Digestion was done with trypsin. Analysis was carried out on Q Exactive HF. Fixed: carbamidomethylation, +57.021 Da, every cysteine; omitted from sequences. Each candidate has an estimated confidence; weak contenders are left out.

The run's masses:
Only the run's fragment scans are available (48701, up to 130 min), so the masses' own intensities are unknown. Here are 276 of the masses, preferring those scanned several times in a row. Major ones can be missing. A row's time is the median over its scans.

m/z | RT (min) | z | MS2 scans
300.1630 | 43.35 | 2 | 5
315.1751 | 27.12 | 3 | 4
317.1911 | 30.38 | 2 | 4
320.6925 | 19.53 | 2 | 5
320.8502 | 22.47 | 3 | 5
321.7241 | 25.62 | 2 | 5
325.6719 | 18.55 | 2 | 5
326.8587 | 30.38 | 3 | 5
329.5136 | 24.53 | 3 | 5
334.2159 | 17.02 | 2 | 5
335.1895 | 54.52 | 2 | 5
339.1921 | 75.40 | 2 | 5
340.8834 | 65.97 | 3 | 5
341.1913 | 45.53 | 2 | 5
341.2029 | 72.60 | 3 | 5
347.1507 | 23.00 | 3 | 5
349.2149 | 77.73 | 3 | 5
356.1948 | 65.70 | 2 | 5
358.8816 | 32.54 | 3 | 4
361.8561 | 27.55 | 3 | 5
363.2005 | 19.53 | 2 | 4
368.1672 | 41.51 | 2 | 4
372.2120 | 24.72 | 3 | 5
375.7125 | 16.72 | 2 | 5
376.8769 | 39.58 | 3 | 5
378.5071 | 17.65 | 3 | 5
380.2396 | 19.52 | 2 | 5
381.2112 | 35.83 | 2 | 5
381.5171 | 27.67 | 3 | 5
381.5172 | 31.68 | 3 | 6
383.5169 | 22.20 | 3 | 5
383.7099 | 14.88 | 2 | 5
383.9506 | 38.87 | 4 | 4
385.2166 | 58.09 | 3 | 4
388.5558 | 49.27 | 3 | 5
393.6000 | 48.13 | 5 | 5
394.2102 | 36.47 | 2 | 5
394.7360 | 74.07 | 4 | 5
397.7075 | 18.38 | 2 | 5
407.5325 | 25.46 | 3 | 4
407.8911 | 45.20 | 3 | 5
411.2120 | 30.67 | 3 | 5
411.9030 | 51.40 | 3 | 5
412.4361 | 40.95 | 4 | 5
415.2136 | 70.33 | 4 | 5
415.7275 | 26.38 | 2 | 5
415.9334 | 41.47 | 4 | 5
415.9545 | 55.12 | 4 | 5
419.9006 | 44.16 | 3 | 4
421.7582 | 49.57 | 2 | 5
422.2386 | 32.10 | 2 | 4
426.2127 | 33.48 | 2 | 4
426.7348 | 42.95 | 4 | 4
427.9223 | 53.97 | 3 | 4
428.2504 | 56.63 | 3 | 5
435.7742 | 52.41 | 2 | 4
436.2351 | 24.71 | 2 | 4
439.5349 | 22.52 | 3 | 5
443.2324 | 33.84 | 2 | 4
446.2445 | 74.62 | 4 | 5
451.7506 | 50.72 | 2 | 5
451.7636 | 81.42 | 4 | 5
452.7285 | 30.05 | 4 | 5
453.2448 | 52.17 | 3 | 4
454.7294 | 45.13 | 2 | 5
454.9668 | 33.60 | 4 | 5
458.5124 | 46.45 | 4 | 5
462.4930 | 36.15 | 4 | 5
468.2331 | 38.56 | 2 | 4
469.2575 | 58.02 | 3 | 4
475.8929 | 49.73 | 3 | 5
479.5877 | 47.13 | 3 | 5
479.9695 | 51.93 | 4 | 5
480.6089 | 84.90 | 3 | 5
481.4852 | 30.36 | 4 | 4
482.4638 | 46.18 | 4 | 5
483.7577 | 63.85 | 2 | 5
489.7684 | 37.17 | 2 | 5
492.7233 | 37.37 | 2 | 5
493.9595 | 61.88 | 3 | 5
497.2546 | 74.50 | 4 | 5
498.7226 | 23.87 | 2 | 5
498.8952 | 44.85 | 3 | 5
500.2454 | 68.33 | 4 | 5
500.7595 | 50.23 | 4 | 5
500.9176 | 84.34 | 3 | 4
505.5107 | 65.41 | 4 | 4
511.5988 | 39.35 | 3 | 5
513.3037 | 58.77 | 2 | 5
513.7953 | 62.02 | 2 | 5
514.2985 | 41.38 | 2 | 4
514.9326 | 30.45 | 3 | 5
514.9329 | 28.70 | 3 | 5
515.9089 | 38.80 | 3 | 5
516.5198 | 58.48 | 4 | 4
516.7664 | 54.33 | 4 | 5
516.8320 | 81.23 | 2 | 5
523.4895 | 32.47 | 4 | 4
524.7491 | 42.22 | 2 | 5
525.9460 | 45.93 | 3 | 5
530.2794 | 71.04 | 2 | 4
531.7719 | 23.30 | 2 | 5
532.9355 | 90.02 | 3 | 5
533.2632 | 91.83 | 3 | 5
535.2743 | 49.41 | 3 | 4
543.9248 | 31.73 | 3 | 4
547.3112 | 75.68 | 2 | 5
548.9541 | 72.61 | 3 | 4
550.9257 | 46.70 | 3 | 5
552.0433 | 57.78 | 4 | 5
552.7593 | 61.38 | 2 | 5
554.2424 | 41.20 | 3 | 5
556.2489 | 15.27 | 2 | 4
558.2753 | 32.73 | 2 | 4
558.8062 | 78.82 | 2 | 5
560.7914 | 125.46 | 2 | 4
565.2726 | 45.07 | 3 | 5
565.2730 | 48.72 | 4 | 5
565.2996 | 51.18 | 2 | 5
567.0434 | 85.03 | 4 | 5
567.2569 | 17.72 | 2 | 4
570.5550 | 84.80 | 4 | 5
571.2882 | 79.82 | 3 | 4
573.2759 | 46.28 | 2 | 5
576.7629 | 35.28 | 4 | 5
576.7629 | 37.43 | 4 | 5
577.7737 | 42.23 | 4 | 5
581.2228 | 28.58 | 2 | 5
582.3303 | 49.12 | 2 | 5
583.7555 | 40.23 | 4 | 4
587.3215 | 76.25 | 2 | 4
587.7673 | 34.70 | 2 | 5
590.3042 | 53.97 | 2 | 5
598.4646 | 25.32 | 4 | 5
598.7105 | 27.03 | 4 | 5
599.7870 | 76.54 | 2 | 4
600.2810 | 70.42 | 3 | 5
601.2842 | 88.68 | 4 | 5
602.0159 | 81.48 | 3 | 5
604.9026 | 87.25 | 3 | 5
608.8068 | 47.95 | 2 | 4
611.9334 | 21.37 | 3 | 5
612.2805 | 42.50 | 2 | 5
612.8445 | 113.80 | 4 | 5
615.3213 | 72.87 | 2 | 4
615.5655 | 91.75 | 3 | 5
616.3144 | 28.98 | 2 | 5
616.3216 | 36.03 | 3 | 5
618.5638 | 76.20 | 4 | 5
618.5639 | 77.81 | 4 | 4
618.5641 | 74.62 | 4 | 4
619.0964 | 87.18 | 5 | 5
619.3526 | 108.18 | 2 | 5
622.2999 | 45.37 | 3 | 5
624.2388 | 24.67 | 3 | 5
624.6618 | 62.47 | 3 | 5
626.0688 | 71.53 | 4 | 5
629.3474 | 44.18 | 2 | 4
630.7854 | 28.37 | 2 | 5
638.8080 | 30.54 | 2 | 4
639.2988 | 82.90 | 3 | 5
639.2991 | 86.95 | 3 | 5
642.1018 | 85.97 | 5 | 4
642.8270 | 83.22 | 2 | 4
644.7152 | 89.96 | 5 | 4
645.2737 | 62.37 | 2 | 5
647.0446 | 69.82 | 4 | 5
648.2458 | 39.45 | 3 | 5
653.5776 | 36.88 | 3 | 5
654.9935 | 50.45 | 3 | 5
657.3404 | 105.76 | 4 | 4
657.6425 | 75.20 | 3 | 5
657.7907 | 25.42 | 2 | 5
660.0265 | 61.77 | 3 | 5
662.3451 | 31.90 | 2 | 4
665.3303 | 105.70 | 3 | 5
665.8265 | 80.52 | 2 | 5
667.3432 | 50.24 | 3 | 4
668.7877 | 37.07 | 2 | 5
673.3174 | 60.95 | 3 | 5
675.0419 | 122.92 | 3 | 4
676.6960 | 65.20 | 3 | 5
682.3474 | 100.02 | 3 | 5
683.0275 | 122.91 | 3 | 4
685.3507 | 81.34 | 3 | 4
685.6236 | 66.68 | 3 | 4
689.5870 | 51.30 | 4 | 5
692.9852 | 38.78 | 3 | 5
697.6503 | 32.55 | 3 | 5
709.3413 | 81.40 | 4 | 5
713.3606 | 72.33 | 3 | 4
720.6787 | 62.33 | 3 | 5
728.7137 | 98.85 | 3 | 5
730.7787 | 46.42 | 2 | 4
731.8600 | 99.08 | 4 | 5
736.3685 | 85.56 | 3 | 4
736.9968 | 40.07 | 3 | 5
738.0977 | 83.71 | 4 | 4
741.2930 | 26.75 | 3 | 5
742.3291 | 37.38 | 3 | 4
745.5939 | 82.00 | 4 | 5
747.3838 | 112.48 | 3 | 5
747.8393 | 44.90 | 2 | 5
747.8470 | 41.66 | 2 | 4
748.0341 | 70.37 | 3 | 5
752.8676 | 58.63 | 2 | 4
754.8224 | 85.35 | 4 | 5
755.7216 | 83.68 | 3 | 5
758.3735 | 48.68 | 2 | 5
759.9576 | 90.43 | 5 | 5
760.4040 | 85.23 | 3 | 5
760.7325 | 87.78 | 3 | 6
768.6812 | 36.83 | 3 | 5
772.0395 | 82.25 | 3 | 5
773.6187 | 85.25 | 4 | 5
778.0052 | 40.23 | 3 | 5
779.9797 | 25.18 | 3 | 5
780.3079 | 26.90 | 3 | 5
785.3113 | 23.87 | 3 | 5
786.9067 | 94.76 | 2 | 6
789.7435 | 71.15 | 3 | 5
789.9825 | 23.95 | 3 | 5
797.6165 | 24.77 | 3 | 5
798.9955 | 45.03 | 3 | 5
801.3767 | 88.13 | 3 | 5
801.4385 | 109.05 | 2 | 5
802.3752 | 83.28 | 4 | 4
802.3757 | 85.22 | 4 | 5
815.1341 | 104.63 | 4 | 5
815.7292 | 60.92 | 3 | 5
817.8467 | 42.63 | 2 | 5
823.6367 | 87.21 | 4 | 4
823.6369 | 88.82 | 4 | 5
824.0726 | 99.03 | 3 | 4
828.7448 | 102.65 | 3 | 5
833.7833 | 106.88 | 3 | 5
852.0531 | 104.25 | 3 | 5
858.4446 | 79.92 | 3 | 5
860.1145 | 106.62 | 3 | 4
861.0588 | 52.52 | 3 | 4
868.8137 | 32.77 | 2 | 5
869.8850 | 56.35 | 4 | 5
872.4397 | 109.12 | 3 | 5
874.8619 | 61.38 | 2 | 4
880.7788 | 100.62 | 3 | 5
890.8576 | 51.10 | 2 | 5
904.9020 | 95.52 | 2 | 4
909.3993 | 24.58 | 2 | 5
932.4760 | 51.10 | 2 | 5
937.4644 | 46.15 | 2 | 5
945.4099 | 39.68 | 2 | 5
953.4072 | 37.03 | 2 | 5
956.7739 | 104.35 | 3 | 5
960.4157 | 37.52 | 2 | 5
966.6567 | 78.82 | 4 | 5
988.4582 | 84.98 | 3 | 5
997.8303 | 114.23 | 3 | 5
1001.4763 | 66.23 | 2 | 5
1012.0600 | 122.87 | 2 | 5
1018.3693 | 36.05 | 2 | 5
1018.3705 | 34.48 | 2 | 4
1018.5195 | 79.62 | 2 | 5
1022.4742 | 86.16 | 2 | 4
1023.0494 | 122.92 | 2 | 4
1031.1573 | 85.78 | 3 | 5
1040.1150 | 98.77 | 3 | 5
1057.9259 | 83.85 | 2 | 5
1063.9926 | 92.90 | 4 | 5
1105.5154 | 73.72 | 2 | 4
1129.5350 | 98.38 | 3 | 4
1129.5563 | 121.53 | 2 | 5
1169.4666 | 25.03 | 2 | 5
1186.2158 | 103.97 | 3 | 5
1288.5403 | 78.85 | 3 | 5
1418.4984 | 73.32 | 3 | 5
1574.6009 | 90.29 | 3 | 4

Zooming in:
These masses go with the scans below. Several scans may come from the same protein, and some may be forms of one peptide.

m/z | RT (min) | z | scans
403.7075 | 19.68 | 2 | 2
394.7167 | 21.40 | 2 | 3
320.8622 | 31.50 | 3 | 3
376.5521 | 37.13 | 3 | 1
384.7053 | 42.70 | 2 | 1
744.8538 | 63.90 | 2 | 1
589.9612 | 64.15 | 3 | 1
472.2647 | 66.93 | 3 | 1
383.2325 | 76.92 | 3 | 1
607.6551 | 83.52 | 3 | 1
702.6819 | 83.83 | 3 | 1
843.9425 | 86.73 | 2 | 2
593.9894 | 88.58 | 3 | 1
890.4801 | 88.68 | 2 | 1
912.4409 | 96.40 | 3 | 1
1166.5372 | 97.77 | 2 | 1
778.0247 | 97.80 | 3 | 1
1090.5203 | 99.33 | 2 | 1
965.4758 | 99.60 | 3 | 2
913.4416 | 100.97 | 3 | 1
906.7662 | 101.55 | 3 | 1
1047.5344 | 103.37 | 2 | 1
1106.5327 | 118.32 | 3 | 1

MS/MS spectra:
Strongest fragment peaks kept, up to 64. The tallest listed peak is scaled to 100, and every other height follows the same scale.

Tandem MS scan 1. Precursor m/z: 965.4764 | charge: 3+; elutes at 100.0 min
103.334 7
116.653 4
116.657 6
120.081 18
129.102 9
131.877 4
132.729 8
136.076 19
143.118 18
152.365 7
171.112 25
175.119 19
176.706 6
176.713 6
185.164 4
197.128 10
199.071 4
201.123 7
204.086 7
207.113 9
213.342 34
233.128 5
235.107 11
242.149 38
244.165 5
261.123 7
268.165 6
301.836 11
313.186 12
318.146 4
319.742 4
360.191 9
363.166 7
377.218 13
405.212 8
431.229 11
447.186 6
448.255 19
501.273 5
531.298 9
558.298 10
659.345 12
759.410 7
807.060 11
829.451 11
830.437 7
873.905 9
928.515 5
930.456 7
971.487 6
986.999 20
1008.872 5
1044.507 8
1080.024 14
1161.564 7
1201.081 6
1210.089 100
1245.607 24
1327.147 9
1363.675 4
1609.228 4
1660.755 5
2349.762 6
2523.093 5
Ranked matches:
#1 GLAYAPYADLIWCETAKPDLDEARR: 0.99
Assignments: 175.119 y1, 531.298 y4, 759.410 y6, 971.487 y8, 873.905 y14 2+, 930.456 y15 2+, 986.999 y16 2+, 1044.507 y17 2+, 1080.024 y18 2+, 1161.564 y19 2+, 1210.089 y20 2+, 1245.607 y21 2+, 1327.147 y22 2+, 171.112 b2, 242.149 b3, 405.212 b4, 1201.081 y20-H2O 2+, 143.118 a2, 377.218 a4, 207.113 internal AY-CO, 233.128 internal PY-CO, 235.107 internal AY, 261.123 internal PY, 447.186 internal PYAD, 136.076 immonium Y

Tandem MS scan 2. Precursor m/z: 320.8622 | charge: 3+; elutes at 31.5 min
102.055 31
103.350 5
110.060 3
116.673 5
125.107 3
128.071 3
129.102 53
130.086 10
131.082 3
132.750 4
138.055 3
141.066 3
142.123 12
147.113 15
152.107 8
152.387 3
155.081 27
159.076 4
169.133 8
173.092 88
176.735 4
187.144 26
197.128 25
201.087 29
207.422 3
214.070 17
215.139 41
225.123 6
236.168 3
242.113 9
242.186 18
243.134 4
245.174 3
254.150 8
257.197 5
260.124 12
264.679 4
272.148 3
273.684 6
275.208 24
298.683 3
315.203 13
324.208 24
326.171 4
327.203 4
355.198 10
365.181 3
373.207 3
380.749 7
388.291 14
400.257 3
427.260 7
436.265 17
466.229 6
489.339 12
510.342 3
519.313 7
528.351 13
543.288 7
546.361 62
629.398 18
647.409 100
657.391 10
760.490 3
Ranked matches:
#1 AELTGTLKK: 0.99
Assignments: 147.113 y1, 275.208 y2, 388.291 y3, 489.339 y4, 245.174 y4 2+, 546.361 y5, 273.684 y5 2+, 647.409 y6, 324.208 y6 2+, 760.490 y7, 380.749 y7 2+, 201.087 b2, 129.102 y1-H2O, 130.086 y1-NH3, 257.197 y2-H2O, 236.168 y4-H2O 2+, 528.351 y5-H2O, 264.679 y5-H2O 2+, 629.398 y6-H2O, 315.203 y6-H2O 2+, 436.265 y8-H2O 2+, 173.092 a2, 131.082 internal TG-CO, 141.066 internal TG-H2O, 159.076 internal TG, 187.144 internal LT-CO, 197.128 internal LT-H2O, 215.139 internal LT, 225.123 internal EL-H2O, 242.113 internal TGT-H2O, 242.186 internal LK, 243.134 internal EL, 260.124 internal TGT, 373.207 internal LTGT, 400.257 internal GTLK, 102.055 immonium E

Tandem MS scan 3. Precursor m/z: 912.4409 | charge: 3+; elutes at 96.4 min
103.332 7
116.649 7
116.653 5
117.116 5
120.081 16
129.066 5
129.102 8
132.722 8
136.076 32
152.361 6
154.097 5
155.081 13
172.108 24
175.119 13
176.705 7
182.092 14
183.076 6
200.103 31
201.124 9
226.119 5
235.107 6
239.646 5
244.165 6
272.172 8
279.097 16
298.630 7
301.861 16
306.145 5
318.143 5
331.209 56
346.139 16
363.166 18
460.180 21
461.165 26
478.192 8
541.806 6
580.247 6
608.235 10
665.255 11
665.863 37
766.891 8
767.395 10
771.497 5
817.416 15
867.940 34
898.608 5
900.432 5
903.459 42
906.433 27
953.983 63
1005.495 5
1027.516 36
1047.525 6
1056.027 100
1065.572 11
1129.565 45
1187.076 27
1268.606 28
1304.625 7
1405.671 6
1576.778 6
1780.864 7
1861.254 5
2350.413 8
Ranked matches:
#1 QAYDFGFTATTSDFTPAALRQDGVR: 0.99
Assignments: 175.119 y1, 331.209 y3, 541.806 y10 2+, 665.863 y12 2+, 766.891 y14 2+, 817.416 y15 2+, 867.940 y16 2+, 903.459 y17 2+, 953.983 y18 2+, 1027.516 y19 2+, 1056.027 y20 2+, 1129.565 y21 2+, 1187.076 y22 2+, 1268.606 y23 2+, 200.103 b2, 363.166 b3, 478.192 b4, 1065.572 y10-NH3, 182.092 b2-H2O, 183.076 b2-NH3, 346.139 b3-NH3, 460.180 b4-H2O, 461.165 b4-NH3, 608.235 b5-NH3, 665.255 b6-NH3, 172.108 a2, 906.433 p-H2O 3+, 235.107 internal AY, 279.097 internal YD, 306.145 internal GFT, 120.081 immonium F, 136.076 immonium Y, 767.395 y14 2+ 13C

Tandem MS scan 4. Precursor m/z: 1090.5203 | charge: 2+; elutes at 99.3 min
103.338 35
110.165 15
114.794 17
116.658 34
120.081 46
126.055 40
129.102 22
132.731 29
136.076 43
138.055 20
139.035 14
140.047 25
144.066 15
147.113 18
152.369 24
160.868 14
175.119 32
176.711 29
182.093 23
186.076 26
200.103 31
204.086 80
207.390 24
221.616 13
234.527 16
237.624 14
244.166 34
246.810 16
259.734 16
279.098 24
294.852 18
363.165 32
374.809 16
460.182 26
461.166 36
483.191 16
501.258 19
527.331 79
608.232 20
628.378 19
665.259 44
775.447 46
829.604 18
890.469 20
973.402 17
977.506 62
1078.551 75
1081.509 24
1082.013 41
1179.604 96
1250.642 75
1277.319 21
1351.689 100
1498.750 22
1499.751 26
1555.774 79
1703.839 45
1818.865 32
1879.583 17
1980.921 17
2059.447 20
Relative to scan 3, this peptide measures about 555.27 Da lighter. The peaks in common include scan 3's b2, b3 and y1.
Ranked matches:
#1 QAYDFGFTATTSDFTPAALR: 0.99
Assignments: 175.119 y1, 527.331 y5, 628.378 y6, 775.447 y7, 890.469 y8, 977.506 y9, 1078.551 y10, 1179.604 y11, 1250.642 y12, 1351.689 y13, 1498.750 y14, 1555.774 y15, 1980.921 y18, 200.103 b2, 363.165 b3, 182.093 b2-H2O, 460.182 b4-H2O, 461.166 b4-NH3, 608.232 b5-NH3, 665.259 b6-NH3, 1081.509 p-H2O 2+, 1082.013 p-NH3 2+, 279.098 internal YD, 483.191 internal YDFG, 120.081 immonium F, 136.076 immonium Y, 1499.751 y14 13C

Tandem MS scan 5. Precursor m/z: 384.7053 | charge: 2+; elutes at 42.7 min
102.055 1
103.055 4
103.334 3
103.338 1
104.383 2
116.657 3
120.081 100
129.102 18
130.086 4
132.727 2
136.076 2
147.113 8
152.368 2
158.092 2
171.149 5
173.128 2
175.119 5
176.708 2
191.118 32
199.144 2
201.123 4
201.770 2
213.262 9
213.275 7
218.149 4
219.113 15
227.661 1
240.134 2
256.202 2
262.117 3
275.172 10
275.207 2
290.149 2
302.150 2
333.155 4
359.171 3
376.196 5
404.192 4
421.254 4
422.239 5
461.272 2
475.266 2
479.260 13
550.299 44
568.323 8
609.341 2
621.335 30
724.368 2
Ranked matches:
#1 FAAGFGAK: 0.99
Assignments: 147.113 y1, 218.149 y2, 275.172 y3, 422.239 y4, 479.260 y5, 240.134 y5 2+, 550.299 y6, 621.335 y7, 219.113 b2, 290.149 b3, 129.102 y1-H2O, 130.086 y1-NH3, 201.123 y2-NH3, 191.118 a2, 262.117 internal GFG, 333.155 internal AGFG, 120.081 immonium F

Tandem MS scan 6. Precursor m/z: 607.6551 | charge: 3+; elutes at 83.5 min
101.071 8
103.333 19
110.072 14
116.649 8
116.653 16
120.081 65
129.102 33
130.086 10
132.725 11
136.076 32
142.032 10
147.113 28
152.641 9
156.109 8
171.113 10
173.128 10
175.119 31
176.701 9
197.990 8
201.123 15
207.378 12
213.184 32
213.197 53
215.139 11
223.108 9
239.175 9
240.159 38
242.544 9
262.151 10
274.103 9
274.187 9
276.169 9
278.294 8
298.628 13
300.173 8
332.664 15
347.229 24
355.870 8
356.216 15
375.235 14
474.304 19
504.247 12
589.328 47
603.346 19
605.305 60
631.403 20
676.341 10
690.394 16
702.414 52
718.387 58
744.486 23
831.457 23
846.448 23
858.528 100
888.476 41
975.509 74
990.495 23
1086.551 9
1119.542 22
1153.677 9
Ranked matches:
#1 ERFTALQSGEVDILSR: 0.80
#2 ERFTALQSGEVDLLSR: 0.20
Assignments (best match): 175.119 y1, 262.151 y2, 375.235 y3, 603.346 y5, 702.414 y6, 831.457 y7, 888.476 y8, 975.509 y9, 605.305 b5, 718.387 b6, 846.448 b7, 990.495 b9, 1119.542 b10, 1086.551 y10-NH3, 690.394 a6, 274.103 internal SGE, 101.071 immonium Q, 120.081 immonium F

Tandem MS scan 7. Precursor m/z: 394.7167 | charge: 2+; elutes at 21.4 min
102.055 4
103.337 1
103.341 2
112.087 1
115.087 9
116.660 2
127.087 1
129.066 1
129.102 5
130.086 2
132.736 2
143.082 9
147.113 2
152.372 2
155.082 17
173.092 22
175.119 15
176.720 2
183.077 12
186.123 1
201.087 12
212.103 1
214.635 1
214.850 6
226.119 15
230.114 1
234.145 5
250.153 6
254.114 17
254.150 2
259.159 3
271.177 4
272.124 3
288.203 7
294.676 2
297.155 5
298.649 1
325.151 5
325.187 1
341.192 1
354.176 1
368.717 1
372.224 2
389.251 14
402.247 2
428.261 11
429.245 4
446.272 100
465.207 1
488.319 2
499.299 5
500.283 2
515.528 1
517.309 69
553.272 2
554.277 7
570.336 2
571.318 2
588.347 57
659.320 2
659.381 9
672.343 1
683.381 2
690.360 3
Ranked matches:
#1 EAAAGTIR: 0.99
Assignments: 175.119 y1, 288.203 y2, 389.251 y3, 446.272 y4, 517.309 y5, 259.159 y5 2+, 588.347 y6, 294.676 y6 2+, 659.381 y7, 201.087 b2, 272.124 b3, 271.177 y2-NH3, 372.224 y3-NH3, 428.261 y4-H2O, 429.245 y4-NH3, 214.635 y4-H2O 2+, 499.299 y5-H2O, 500.283 y5-NH3, 250.153 y5-H2O 2+, 570.336 y6-H2O, 571.318 y6-NH3, 183.077 b2-H2O, 254.114 b3-H2O, 325.151 b4-H2O, 102.055 a1, 173.092 a2, 115.087 internal AA-CO, 129.066 internal AG, 143.082 internal AA, 212.103 internal AGT-H2O, 230.114 internal AGT, 112.087 immonium R-NH3

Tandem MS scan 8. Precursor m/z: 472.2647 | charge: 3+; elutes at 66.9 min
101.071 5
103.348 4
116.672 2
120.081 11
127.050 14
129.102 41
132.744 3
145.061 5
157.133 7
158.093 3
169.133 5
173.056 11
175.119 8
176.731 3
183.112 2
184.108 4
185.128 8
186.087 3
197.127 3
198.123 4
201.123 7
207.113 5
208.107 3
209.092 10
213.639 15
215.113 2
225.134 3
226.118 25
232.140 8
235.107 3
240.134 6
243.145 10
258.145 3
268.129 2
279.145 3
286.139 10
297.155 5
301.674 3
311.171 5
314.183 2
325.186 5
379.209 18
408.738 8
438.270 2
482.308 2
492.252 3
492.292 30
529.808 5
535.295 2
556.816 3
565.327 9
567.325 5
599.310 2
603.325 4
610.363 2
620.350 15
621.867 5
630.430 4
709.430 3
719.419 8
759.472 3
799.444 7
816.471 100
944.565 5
Ranked matches:
#1 GDLANKPVQLFGR: 0.99
Assignments: 175.119 y1, 232.140 y2, 379.209 y3, 492.292 y4, 620.350 y5, 719.419 y6, 816.471 y7, 408.738 y7 2+, 944.565 y8, 529.808 y9 2+, 565.327 y10 2+, 621.867 y11 2+, 173.056 b2, 286.139 b3, 599.310 b6, 158.093 y1-NH3, 215.113 y2-NH3, 603.325 y5-NH3, 799.444 y7-NH3, 556.816 y10-NH3 2+, 268.129 b3-H2O, 145.061 a2, 258.145 a3, 157.133 internal LA-CO, 169.133 internal PV-CO, 185.128 internal LA, 186.087 internal AN, 197.127 internal PV, 243.145 internal NK, 314.183 internal ANK, 325.186 internal PVQ, 438.270 internal PVQL, 101.071 immonium Q, 120.081 immonium F

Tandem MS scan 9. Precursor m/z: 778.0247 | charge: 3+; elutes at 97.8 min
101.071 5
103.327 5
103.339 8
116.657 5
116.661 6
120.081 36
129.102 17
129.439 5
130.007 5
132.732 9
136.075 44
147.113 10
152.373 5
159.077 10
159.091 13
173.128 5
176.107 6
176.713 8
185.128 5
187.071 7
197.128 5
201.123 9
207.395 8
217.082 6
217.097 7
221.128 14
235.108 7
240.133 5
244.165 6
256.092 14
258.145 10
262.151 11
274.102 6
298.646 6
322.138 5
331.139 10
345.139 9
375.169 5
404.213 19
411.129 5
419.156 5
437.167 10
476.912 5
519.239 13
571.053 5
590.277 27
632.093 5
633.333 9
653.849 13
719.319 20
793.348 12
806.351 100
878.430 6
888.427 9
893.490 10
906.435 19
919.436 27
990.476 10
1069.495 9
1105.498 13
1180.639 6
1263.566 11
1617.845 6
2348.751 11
Ranked matches:
#1 WGSLYDALYGTDAISEEGGAEK: 0.99
Assignments: 147.113 y1, 404.213 y4, 590.277 y6, 719.319 y7, 806.351 y8, 919.436 y9, 990.476 y10, 1105.498 y11, 1263.566 y13, 331.139 b3, 793.348 b7, 906.435 b8, 1069.495 b9, 129.102 y1-H2O, 258.145 y2-H2O, 888.427 b8-H2O, 159.077 internal GT, 173.128 internal SL-CO, 185.128 internal AL, 187.071 internal DA, 201.123 internal SL, 217.082 internal TD, 256.092 internal GTD-H2O, 274.102 internal GTD, 322.138 internal YGT, 345.139 internal GTDA, 437.167 internal YGTD, 136.075 immonium Y, 159.091 immonium W

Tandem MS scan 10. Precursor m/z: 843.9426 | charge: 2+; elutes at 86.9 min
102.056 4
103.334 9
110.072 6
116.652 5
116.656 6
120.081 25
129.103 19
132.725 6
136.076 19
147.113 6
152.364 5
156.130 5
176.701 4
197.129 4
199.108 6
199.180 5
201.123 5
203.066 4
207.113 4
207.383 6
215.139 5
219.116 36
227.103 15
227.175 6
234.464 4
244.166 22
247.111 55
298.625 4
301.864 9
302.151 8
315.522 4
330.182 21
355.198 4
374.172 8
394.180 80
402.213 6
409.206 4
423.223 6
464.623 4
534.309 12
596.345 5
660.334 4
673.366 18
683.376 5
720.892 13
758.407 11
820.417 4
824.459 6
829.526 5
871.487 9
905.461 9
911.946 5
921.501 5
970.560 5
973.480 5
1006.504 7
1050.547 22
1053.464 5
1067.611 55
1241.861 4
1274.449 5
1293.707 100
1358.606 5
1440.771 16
Ranked matches: none found

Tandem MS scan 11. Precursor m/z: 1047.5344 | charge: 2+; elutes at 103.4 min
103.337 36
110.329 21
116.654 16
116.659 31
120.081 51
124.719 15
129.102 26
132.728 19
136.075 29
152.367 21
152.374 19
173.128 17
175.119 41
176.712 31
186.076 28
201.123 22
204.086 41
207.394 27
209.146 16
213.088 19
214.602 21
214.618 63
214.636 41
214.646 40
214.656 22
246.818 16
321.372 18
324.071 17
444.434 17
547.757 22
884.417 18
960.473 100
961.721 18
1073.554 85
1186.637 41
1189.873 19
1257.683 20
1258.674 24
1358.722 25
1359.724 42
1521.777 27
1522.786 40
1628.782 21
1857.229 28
Ranked matches:
#1 SLEQNYTAILGQLGEDVSR at M+1: 0.90
Assignments: 175.119 y1, 960.473 y9, 1073.554 y10, 1186.637 y11, 1257.683 y12, 1358.722 y13, 1521.777 y14, 201.123 b2, 173.128 a2, 136.075 immonium Y, 1359.724 y13 13C, 1522.786 y14 13C

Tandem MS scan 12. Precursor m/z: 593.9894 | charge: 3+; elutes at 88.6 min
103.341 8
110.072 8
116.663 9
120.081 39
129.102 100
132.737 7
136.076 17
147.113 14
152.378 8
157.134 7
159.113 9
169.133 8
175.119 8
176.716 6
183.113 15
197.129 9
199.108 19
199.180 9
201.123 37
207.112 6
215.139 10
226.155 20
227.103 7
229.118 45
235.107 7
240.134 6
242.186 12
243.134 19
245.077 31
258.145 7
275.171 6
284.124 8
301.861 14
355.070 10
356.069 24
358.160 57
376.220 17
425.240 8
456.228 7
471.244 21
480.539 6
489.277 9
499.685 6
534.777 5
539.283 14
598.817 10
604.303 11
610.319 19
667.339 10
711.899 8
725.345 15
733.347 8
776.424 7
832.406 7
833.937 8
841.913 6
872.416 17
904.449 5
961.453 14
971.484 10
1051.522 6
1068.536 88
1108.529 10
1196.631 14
Ranked matches:
#1 IDELIKPVFDAYTQK: 0.99
Assignments: 147.113 y1, 275.171 y2, 376.220 y3, 539.283 y4, 610.319 y5, 725.345 y6, 872.416 y7, 971.484 y8, 1068.536 y9, 1196.631 y10, 598.817 y10 2+, 711.899 y12 2+, 776.424 y13 2+, 833.937 y14 2+, 229.118 b2, 358.160 b3, 471.244 b4, 129.102 y1-H2O, 258.145 y2-NH3, 201.123 a2, 169.133 internal PV-CO, 197.129 internal PV, 207.112 internal AY-CO, 215.139 internal EL-CO, 226.155 internal KP, 235.107 internal AY, 242.186 internal IK, 243.134 internal EL, 245.077 internal DE, 120.081 immonium F, 136.076 immonium Y

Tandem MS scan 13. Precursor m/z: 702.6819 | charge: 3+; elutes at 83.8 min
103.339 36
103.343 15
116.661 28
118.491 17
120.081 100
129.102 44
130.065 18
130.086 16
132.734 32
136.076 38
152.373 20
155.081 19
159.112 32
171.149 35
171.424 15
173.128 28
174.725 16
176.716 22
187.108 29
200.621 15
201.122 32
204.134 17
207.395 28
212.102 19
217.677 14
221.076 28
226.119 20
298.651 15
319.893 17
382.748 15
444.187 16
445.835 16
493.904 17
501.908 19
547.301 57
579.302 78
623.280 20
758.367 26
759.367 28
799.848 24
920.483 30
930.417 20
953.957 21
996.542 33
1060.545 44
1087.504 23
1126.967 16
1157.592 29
Ranked matches:
#1 GPASSVYGQTPPGGLLDM(ox)VSR at M+1: 0.75
#2 other: 0.25
Assignments: 623.280 y5, 1060.545 y10, 1157.592 y11, 579.302 y11 2+, 155.081 b2, 226.119 b3, 996.542 y10-CH4SO, 547.301 y11-CH4SO 2+, 212.102 internal PGG, 136.076 immonium Y

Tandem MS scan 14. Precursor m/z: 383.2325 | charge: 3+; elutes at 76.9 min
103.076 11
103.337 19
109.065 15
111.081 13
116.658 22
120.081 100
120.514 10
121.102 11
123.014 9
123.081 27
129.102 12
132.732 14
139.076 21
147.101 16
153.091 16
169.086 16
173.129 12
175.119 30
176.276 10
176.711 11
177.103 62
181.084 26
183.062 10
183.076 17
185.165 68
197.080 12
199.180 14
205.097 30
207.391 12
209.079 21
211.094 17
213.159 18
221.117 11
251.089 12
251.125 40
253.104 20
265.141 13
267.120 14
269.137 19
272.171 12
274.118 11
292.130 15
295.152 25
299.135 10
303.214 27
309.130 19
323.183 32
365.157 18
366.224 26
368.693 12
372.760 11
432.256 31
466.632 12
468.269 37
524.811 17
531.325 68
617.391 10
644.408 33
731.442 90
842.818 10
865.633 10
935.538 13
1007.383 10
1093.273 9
Ranked matches:
#1 VLGFSLVEKR: 0.99
Assignments: 175.119 y1, 303.214 y2, 432.256 y3, 531.325 y4, 644.408 y5, 731.442 y6, 366.224 y6 2+, 935.538 y8, 468.269 y8 2+, 524.811 y9 2+, 213.159 b2, 185.165 a2, 274.118 internal GFS-H2O, 292.130 internal GFS, 120.081 immonium F

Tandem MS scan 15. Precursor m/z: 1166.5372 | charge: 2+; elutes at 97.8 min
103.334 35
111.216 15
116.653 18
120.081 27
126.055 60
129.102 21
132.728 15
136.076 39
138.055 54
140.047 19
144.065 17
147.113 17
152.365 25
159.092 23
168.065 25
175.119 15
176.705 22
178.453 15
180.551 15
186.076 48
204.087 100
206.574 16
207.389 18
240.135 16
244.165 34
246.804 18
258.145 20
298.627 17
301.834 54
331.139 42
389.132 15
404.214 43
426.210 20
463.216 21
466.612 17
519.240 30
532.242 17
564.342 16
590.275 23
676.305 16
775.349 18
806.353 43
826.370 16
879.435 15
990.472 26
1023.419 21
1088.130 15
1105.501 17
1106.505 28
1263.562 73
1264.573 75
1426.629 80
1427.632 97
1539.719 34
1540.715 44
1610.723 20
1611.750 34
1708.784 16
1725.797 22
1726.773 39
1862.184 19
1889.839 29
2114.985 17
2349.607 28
Same neutral mass as scan 9, at another charge and at about the same time. Shared peaks include scan 9's b3, y1, y4, y6, y8, y10, y11 and y13.
Ranked matches:
#1 WGSLYDALYGTDAISEEGGAEK: 0.99
Assignments: 147.113 y1, 404.214 y4, 590.275 y6, 806.353 y8, 990.472 y10, 1105.501 y11, 1263.562 y13, 1426.629 y14, 1539.719 y15, 1725.797 y17, 331.139 b3, 129.102 y1-H2O, 258.145 y2-H2O, 426.210 b4-H2O, 775.349 b7-H2O, 463.216 internal LYDA, 136.076 immonium Y, 159.092 immonium W, 1264.573 y13 13C, 1427.632 y14 13C, 1540.715 y15 13C

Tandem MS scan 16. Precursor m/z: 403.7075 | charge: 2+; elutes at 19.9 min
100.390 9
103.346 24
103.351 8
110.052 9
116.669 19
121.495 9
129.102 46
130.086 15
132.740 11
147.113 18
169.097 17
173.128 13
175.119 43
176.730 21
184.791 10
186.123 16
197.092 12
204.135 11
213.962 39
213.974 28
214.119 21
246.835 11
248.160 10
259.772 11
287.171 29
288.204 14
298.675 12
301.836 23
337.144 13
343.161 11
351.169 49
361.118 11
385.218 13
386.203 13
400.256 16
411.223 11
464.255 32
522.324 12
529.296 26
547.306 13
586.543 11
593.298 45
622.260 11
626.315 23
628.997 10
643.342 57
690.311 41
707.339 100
Ranked matches:
#1 VNEIM(ox)GK: 0.99
Assignments: 147.113 y1, 204.135 y2, 351.169 y3, 464.255 y4, 593.298 y5, 707.339 y6, 214.119 b2, 343.161 b3, 129.102 y1-H2O, 130.086 y1-NH3, 287.171 y3-CH4SO, 400.256 y4-CH4SO, 529.296 y5-CH4SO, 643.342 y6-CH4SO, 690.311 y6-NH3, 197.092 b2-NH3, 186.123 a2

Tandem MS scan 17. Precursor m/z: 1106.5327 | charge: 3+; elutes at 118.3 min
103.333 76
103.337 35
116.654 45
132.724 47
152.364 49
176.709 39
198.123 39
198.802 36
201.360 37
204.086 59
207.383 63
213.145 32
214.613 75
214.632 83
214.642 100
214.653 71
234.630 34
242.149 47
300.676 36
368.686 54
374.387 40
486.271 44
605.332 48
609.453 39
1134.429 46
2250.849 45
Ranked matches: none found

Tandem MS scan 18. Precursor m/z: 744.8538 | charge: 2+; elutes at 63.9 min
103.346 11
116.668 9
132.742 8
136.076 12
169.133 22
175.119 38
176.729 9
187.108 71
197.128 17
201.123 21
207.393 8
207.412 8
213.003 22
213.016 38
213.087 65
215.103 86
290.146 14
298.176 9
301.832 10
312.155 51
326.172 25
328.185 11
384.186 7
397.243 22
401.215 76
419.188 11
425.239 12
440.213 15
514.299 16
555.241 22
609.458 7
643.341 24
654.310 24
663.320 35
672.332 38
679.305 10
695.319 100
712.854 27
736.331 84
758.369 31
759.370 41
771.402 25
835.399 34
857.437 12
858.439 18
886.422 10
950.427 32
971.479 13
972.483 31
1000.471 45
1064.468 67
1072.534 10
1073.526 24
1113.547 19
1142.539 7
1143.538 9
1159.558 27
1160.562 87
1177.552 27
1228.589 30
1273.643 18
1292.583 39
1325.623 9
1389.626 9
Ranked matches:
#1 VPDINDVGLM(ox)EDR: 0.99
Assignments: 175.119 y1, 290.146 y2, 419.188 y3, 679.305 y5, 736.331 y6, 835.399 y7, 950.427 y8, 1064.468 y9, 1177.552 y10, 1292.583 y11, 1389.626 y12, 695.319 y12 2+, 197.128 b2, 312.155 b3, 425.239 b4, 654.310 b6, 672.332 y6-CH4SO, 771.402 y7-CH4SO, 886.422 y8-CH4SO, 1000.471 y9-CH4SO, 1113.547 y10-CH4SO, 1228.589 y11-CH4SO, 663.320 y12-CH4SO 2+, 169.133 a2, 397.243 a4, 712.854 p-CH4SO 2+, 326.172 internal PDI, 440.213 internal PDIN, 555.241 internal PDIND

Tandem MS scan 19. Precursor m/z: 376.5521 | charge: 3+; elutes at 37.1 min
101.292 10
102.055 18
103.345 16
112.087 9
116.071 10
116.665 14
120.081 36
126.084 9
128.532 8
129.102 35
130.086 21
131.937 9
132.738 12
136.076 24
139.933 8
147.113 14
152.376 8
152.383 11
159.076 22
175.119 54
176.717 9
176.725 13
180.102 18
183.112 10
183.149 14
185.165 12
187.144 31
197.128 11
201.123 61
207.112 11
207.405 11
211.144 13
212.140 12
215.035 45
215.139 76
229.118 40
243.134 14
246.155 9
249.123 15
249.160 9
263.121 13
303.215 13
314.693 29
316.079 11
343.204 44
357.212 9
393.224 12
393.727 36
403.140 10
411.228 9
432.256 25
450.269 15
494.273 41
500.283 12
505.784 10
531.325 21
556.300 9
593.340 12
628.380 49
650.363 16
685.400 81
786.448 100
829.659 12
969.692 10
Ranked matches:
#1 VEITGPVERK: 0.99
Assignments: 147.113 y1, 303.215 y2, 432.256 y3, 531.325 y4, 628.380 y5, 314.693 y5 2+, 685.400 y6, 343.204 y6 2+, 786.448 y7, 393.727 y7 2+, 450.269 y8 2+, 229.118 b2, 129.102 y1-H2O, 130.086 y1-NH3, 505.784 y9-H2O 2+, 201.123 a2, 159.076 internal TG, 187.144 internal IT-CO, 197.128 internal PV, 215.139 internal IT, 243.134 internal EI, 102.055 immonium E, 112.087 immonium R-NH3

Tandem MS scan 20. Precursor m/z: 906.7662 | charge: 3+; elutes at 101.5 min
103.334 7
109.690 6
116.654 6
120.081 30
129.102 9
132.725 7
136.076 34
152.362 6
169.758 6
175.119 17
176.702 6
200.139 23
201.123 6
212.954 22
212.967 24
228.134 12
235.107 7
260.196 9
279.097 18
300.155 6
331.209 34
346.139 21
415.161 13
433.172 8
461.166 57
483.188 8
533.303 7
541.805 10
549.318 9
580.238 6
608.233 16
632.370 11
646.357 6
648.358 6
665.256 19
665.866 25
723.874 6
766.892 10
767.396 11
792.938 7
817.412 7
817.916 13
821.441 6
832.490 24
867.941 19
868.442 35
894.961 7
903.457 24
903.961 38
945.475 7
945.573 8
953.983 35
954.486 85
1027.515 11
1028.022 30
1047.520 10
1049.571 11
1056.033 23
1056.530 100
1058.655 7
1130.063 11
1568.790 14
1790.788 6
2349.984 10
Relative to scan 3, this peptide measures about 17.02 Da lighter. Recurring here: scan 3's y12 2+, y14 2+, y15 2+, y16 2+, y17 2+, y18 2+, y19 2+ and y20 2+. Moved by the same mass: that scan's b3 to 346.139, b4 to 461.166.
Ranked matches:
#1 (pyro)-QAYDFGFTATTSDFTPAALRQDGVR: 0.99
Assignments: 175.119 y1, 331.209 y3, 541.805 y10 2+, 665.866 y12 2+, 766.892 y14 2+, 817.412 y15 2+, 867.941 y16 2+, 903.457 y17 2+, 953.983 y18 2+, 1027.515 y19 2+, 1056.033 y20 2+, 346.139 b3, 461.166 b4, 608.233 b5, 665.256 b6, 945.475 y18-NH3 2+, 1047.520 y20-NH3 2+, 433.172 a4, 580.238 a5, 483.188 internal YDFG, 120.081 immonium F, 136.076 immonium Y, 767.396 y14 2+ 13C, 868.442 y16 2+ 13C, 903.961 y17 2+ 13C

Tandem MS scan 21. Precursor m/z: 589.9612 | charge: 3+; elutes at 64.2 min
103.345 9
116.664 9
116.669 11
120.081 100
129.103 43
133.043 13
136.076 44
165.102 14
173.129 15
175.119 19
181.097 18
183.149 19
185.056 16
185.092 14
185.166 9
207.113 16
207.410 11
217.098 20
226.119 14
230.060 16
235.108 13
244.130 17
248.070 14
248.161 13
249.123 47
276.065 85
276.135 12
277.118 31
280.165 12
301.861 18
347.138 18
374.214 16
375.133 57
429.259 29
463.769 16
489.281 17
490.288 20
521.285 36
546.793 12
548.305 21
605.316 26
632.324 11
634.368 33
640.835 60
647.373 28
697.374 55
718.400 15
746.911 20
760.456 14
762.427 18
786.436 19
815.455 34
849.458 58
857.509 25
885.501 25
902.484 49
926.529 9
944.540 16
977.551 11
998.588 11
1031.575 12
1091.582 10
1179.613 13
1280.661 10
Ranked matches:
#1 CDVLTSDKSQLFAQR: 0.99
Assignments: 175.119 y1, 374.214 y3, 521.285 y4, 634.368 y5, 762.427 y6, 849.458 y7, 977.551 y8, 489.281 y8 2+, 546.793 y9 2+, 1179.613 y10, 1280.661 y11, 640.835 y11 2+, 697.374 y12 2+, 746.911 y13 2+, 276.065 b2, 375.133 b3, 632.324 y11-NH3 2+, 133.043 a1, 248.070 a2, 347.138 a3, 244.130 internal DK, 120.081 immonium F

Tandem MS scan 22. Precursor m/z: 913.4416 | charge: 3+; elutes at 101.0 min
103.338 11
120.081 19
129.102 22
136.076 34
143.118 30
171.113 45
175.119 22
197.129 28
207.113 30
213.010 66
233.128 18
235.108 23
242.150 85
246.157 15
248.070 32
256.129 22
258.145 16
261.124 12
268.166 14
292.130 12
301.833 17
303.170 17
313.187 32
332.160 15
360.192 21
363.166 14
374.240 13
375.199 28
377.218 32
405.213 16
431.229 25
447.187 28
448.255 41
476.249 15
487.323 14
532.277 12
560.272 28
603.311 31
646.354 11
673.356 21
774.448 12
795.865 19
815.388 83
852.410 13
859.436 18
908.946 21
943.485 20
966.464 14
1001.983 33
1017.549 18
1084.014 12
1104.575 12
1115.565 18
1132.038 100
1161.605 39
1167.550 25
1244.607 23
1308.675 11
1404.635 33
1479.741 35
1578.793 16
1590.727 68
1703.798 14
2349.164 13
Against scan 1, this peptide measures about 156.10 Da lighter. The peaks in common include scan 1's b2, b3, b4 and y1. Shifted by that mass, divided by the ion's charge: that scan's y4 to 375.199 (y3 here), y6 to 603.311 (y5 here), y8 to 815.388 (y7 here), y14 2+ to 795.865 (y13 2+ here), y15 2+ to 852.410 (y14 2+ here).
Ranked matches:
#1 GLAYAPYADLIWCETAKPDLDEAR: 0.99
Assignments: 175.119 y1, 246.157 y2, 375.199 y3, 603.311 y5, 815.388 y7, 943.485 y8, 1115.565 y10, 1244.607 y11, 1404.635 y12, 1590.727 y13, 795.865 y13 2+, 1703.798 y14, 852.410 y14 2+, 908.946 y15 2+, 966.464 y16 2+, 1001.983 y17 2+, 1132.038 y19 2+, 1167.550 y20 2+, 171.113 b2, 242.150 b3, 405.213 b4, 476.249 b5, 143.118 a2, 377.218 a4, 448.255 a5, 207.113 internal AY-CO, 233.128 internal PY-CO, 235.108 internal AY, 261.124 internal PY, 332.160 internal YAP, 447.187 internal PYAD, 560.272 internal PYADL, 673.356 internal PYADLI, 136.076 immonium Y

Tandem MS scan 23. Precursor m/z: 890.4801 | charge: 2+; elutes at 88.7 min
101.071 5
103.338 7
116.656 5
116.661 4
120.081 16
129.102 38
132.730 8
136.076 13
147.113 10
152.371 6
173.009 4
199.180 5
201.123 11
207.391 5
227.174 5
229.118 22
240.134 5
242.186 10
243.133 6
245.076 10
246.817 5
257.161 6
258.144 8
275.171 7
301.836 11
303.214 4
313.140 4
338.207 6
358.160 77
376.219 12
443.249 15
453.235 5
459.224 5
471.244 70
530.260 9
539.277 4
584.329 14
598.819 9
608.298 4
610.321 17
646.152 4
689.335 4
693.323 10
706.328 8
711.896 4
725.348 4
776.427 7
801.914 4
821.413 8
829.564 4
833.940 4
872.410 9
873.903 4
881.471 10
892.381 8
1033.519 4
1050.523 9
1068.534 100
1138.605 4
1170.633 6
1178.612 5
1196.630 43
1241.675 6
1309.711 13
Same neutral mass as scan 12, at another charge and at about the same time. Shared peaks include scan 12's y6, y7, y9, y10, y10 2+, y12 2+, y13 2+ and y14 2+.
Ranked matches:
#1 IDELIKPVFDAYTQK: 0.99
Assignments: 147.113 y1, 275.171 y2, 376.219 y3, 539.277 y4, 610.321 y5, 725.348 y6, 872.410 y7, 1068.534 y9, 1196.630 y10, 598.819 y10 2+, 1309.711 y11, 711.896 y12 2+, 776.427 y13 2+, 833.940 y14 2+, 229.118 b2, 358.160 b3, 471.244 b4, 584.329 b5, 1170.633 b10, 1241.675 b11, 129.102 y1-H2O, 257.161 y2-H2O, 258.144 y2-NH3, 1050.523 y9-H2O, 1178.612 y10-H2O, 453.235 b4-H2O, 201.123 a2, 443.249 a4, 881.471 p-H2O 2+, 199.180 internal LI-CO, 227.174 internal LI, 242.186 internal IK, 243.133 internal EL, 245.076 internal DE, 459.224 internal PVFD, 530.260 internal PVFDA, 693.323 internal PVFDAY, 101.071 immonium Q, 120.081 immonium F, 136.076 immonium Y

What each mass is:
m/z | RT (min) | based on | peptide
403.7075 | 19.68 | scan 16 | VNEIM(ox)GK
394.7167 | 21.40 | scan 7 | EAAAGTIR
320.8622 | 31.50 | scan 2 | AELTGTLKK
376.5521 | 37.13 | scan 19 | VEITGPVERK
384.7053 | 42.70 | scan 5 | FAAGFGAK
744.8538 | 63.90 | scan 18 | VPDINDVGLM(ox)EDR
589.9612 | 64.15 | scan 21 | CDVLTSDKSQLFAQR
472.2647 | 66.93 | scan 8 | GDLANKPVQLFGR
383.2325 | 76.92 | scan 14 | VLGFSLVEKR
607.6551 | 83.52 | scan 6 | ERFTALQSGEVDILSR (I or L uncertain)
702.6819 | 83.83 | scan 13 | GPASSVYGQTPPGGLLDM(ox)VSR at M+1 (uncertain)
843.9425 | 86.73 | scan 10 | unlabelled
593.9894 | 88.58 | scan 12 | IDELIKPVFDAYTQK
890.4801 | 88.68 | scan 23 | IDELIKPVFDAYTQK
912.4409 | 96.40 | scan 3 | QAYDFGFTATTSDFTPAALRQDGVR
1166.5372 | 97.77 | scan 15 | WGSLYDALYGTDAISEEGGAEK
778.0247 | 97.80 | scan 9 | WGSLYDALYGTDAISEEGGAEK
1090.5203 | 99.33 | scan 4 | QAYDFGFTATTSDFTPAALR
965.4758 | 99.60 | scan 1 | GLAYAPYADLIWCETAKPDLDEARR
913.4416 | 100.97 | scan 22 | GLAYAPYADLIWCETAKPDLDEAR
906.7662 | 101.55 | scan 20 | (pyro)-QAYDFGFTATTSDFTPAALRQDGVR
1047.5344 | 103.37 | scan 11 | SLEQNYTAILGQLGEDVSR at M+1
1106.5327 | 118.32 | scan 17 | unlabelled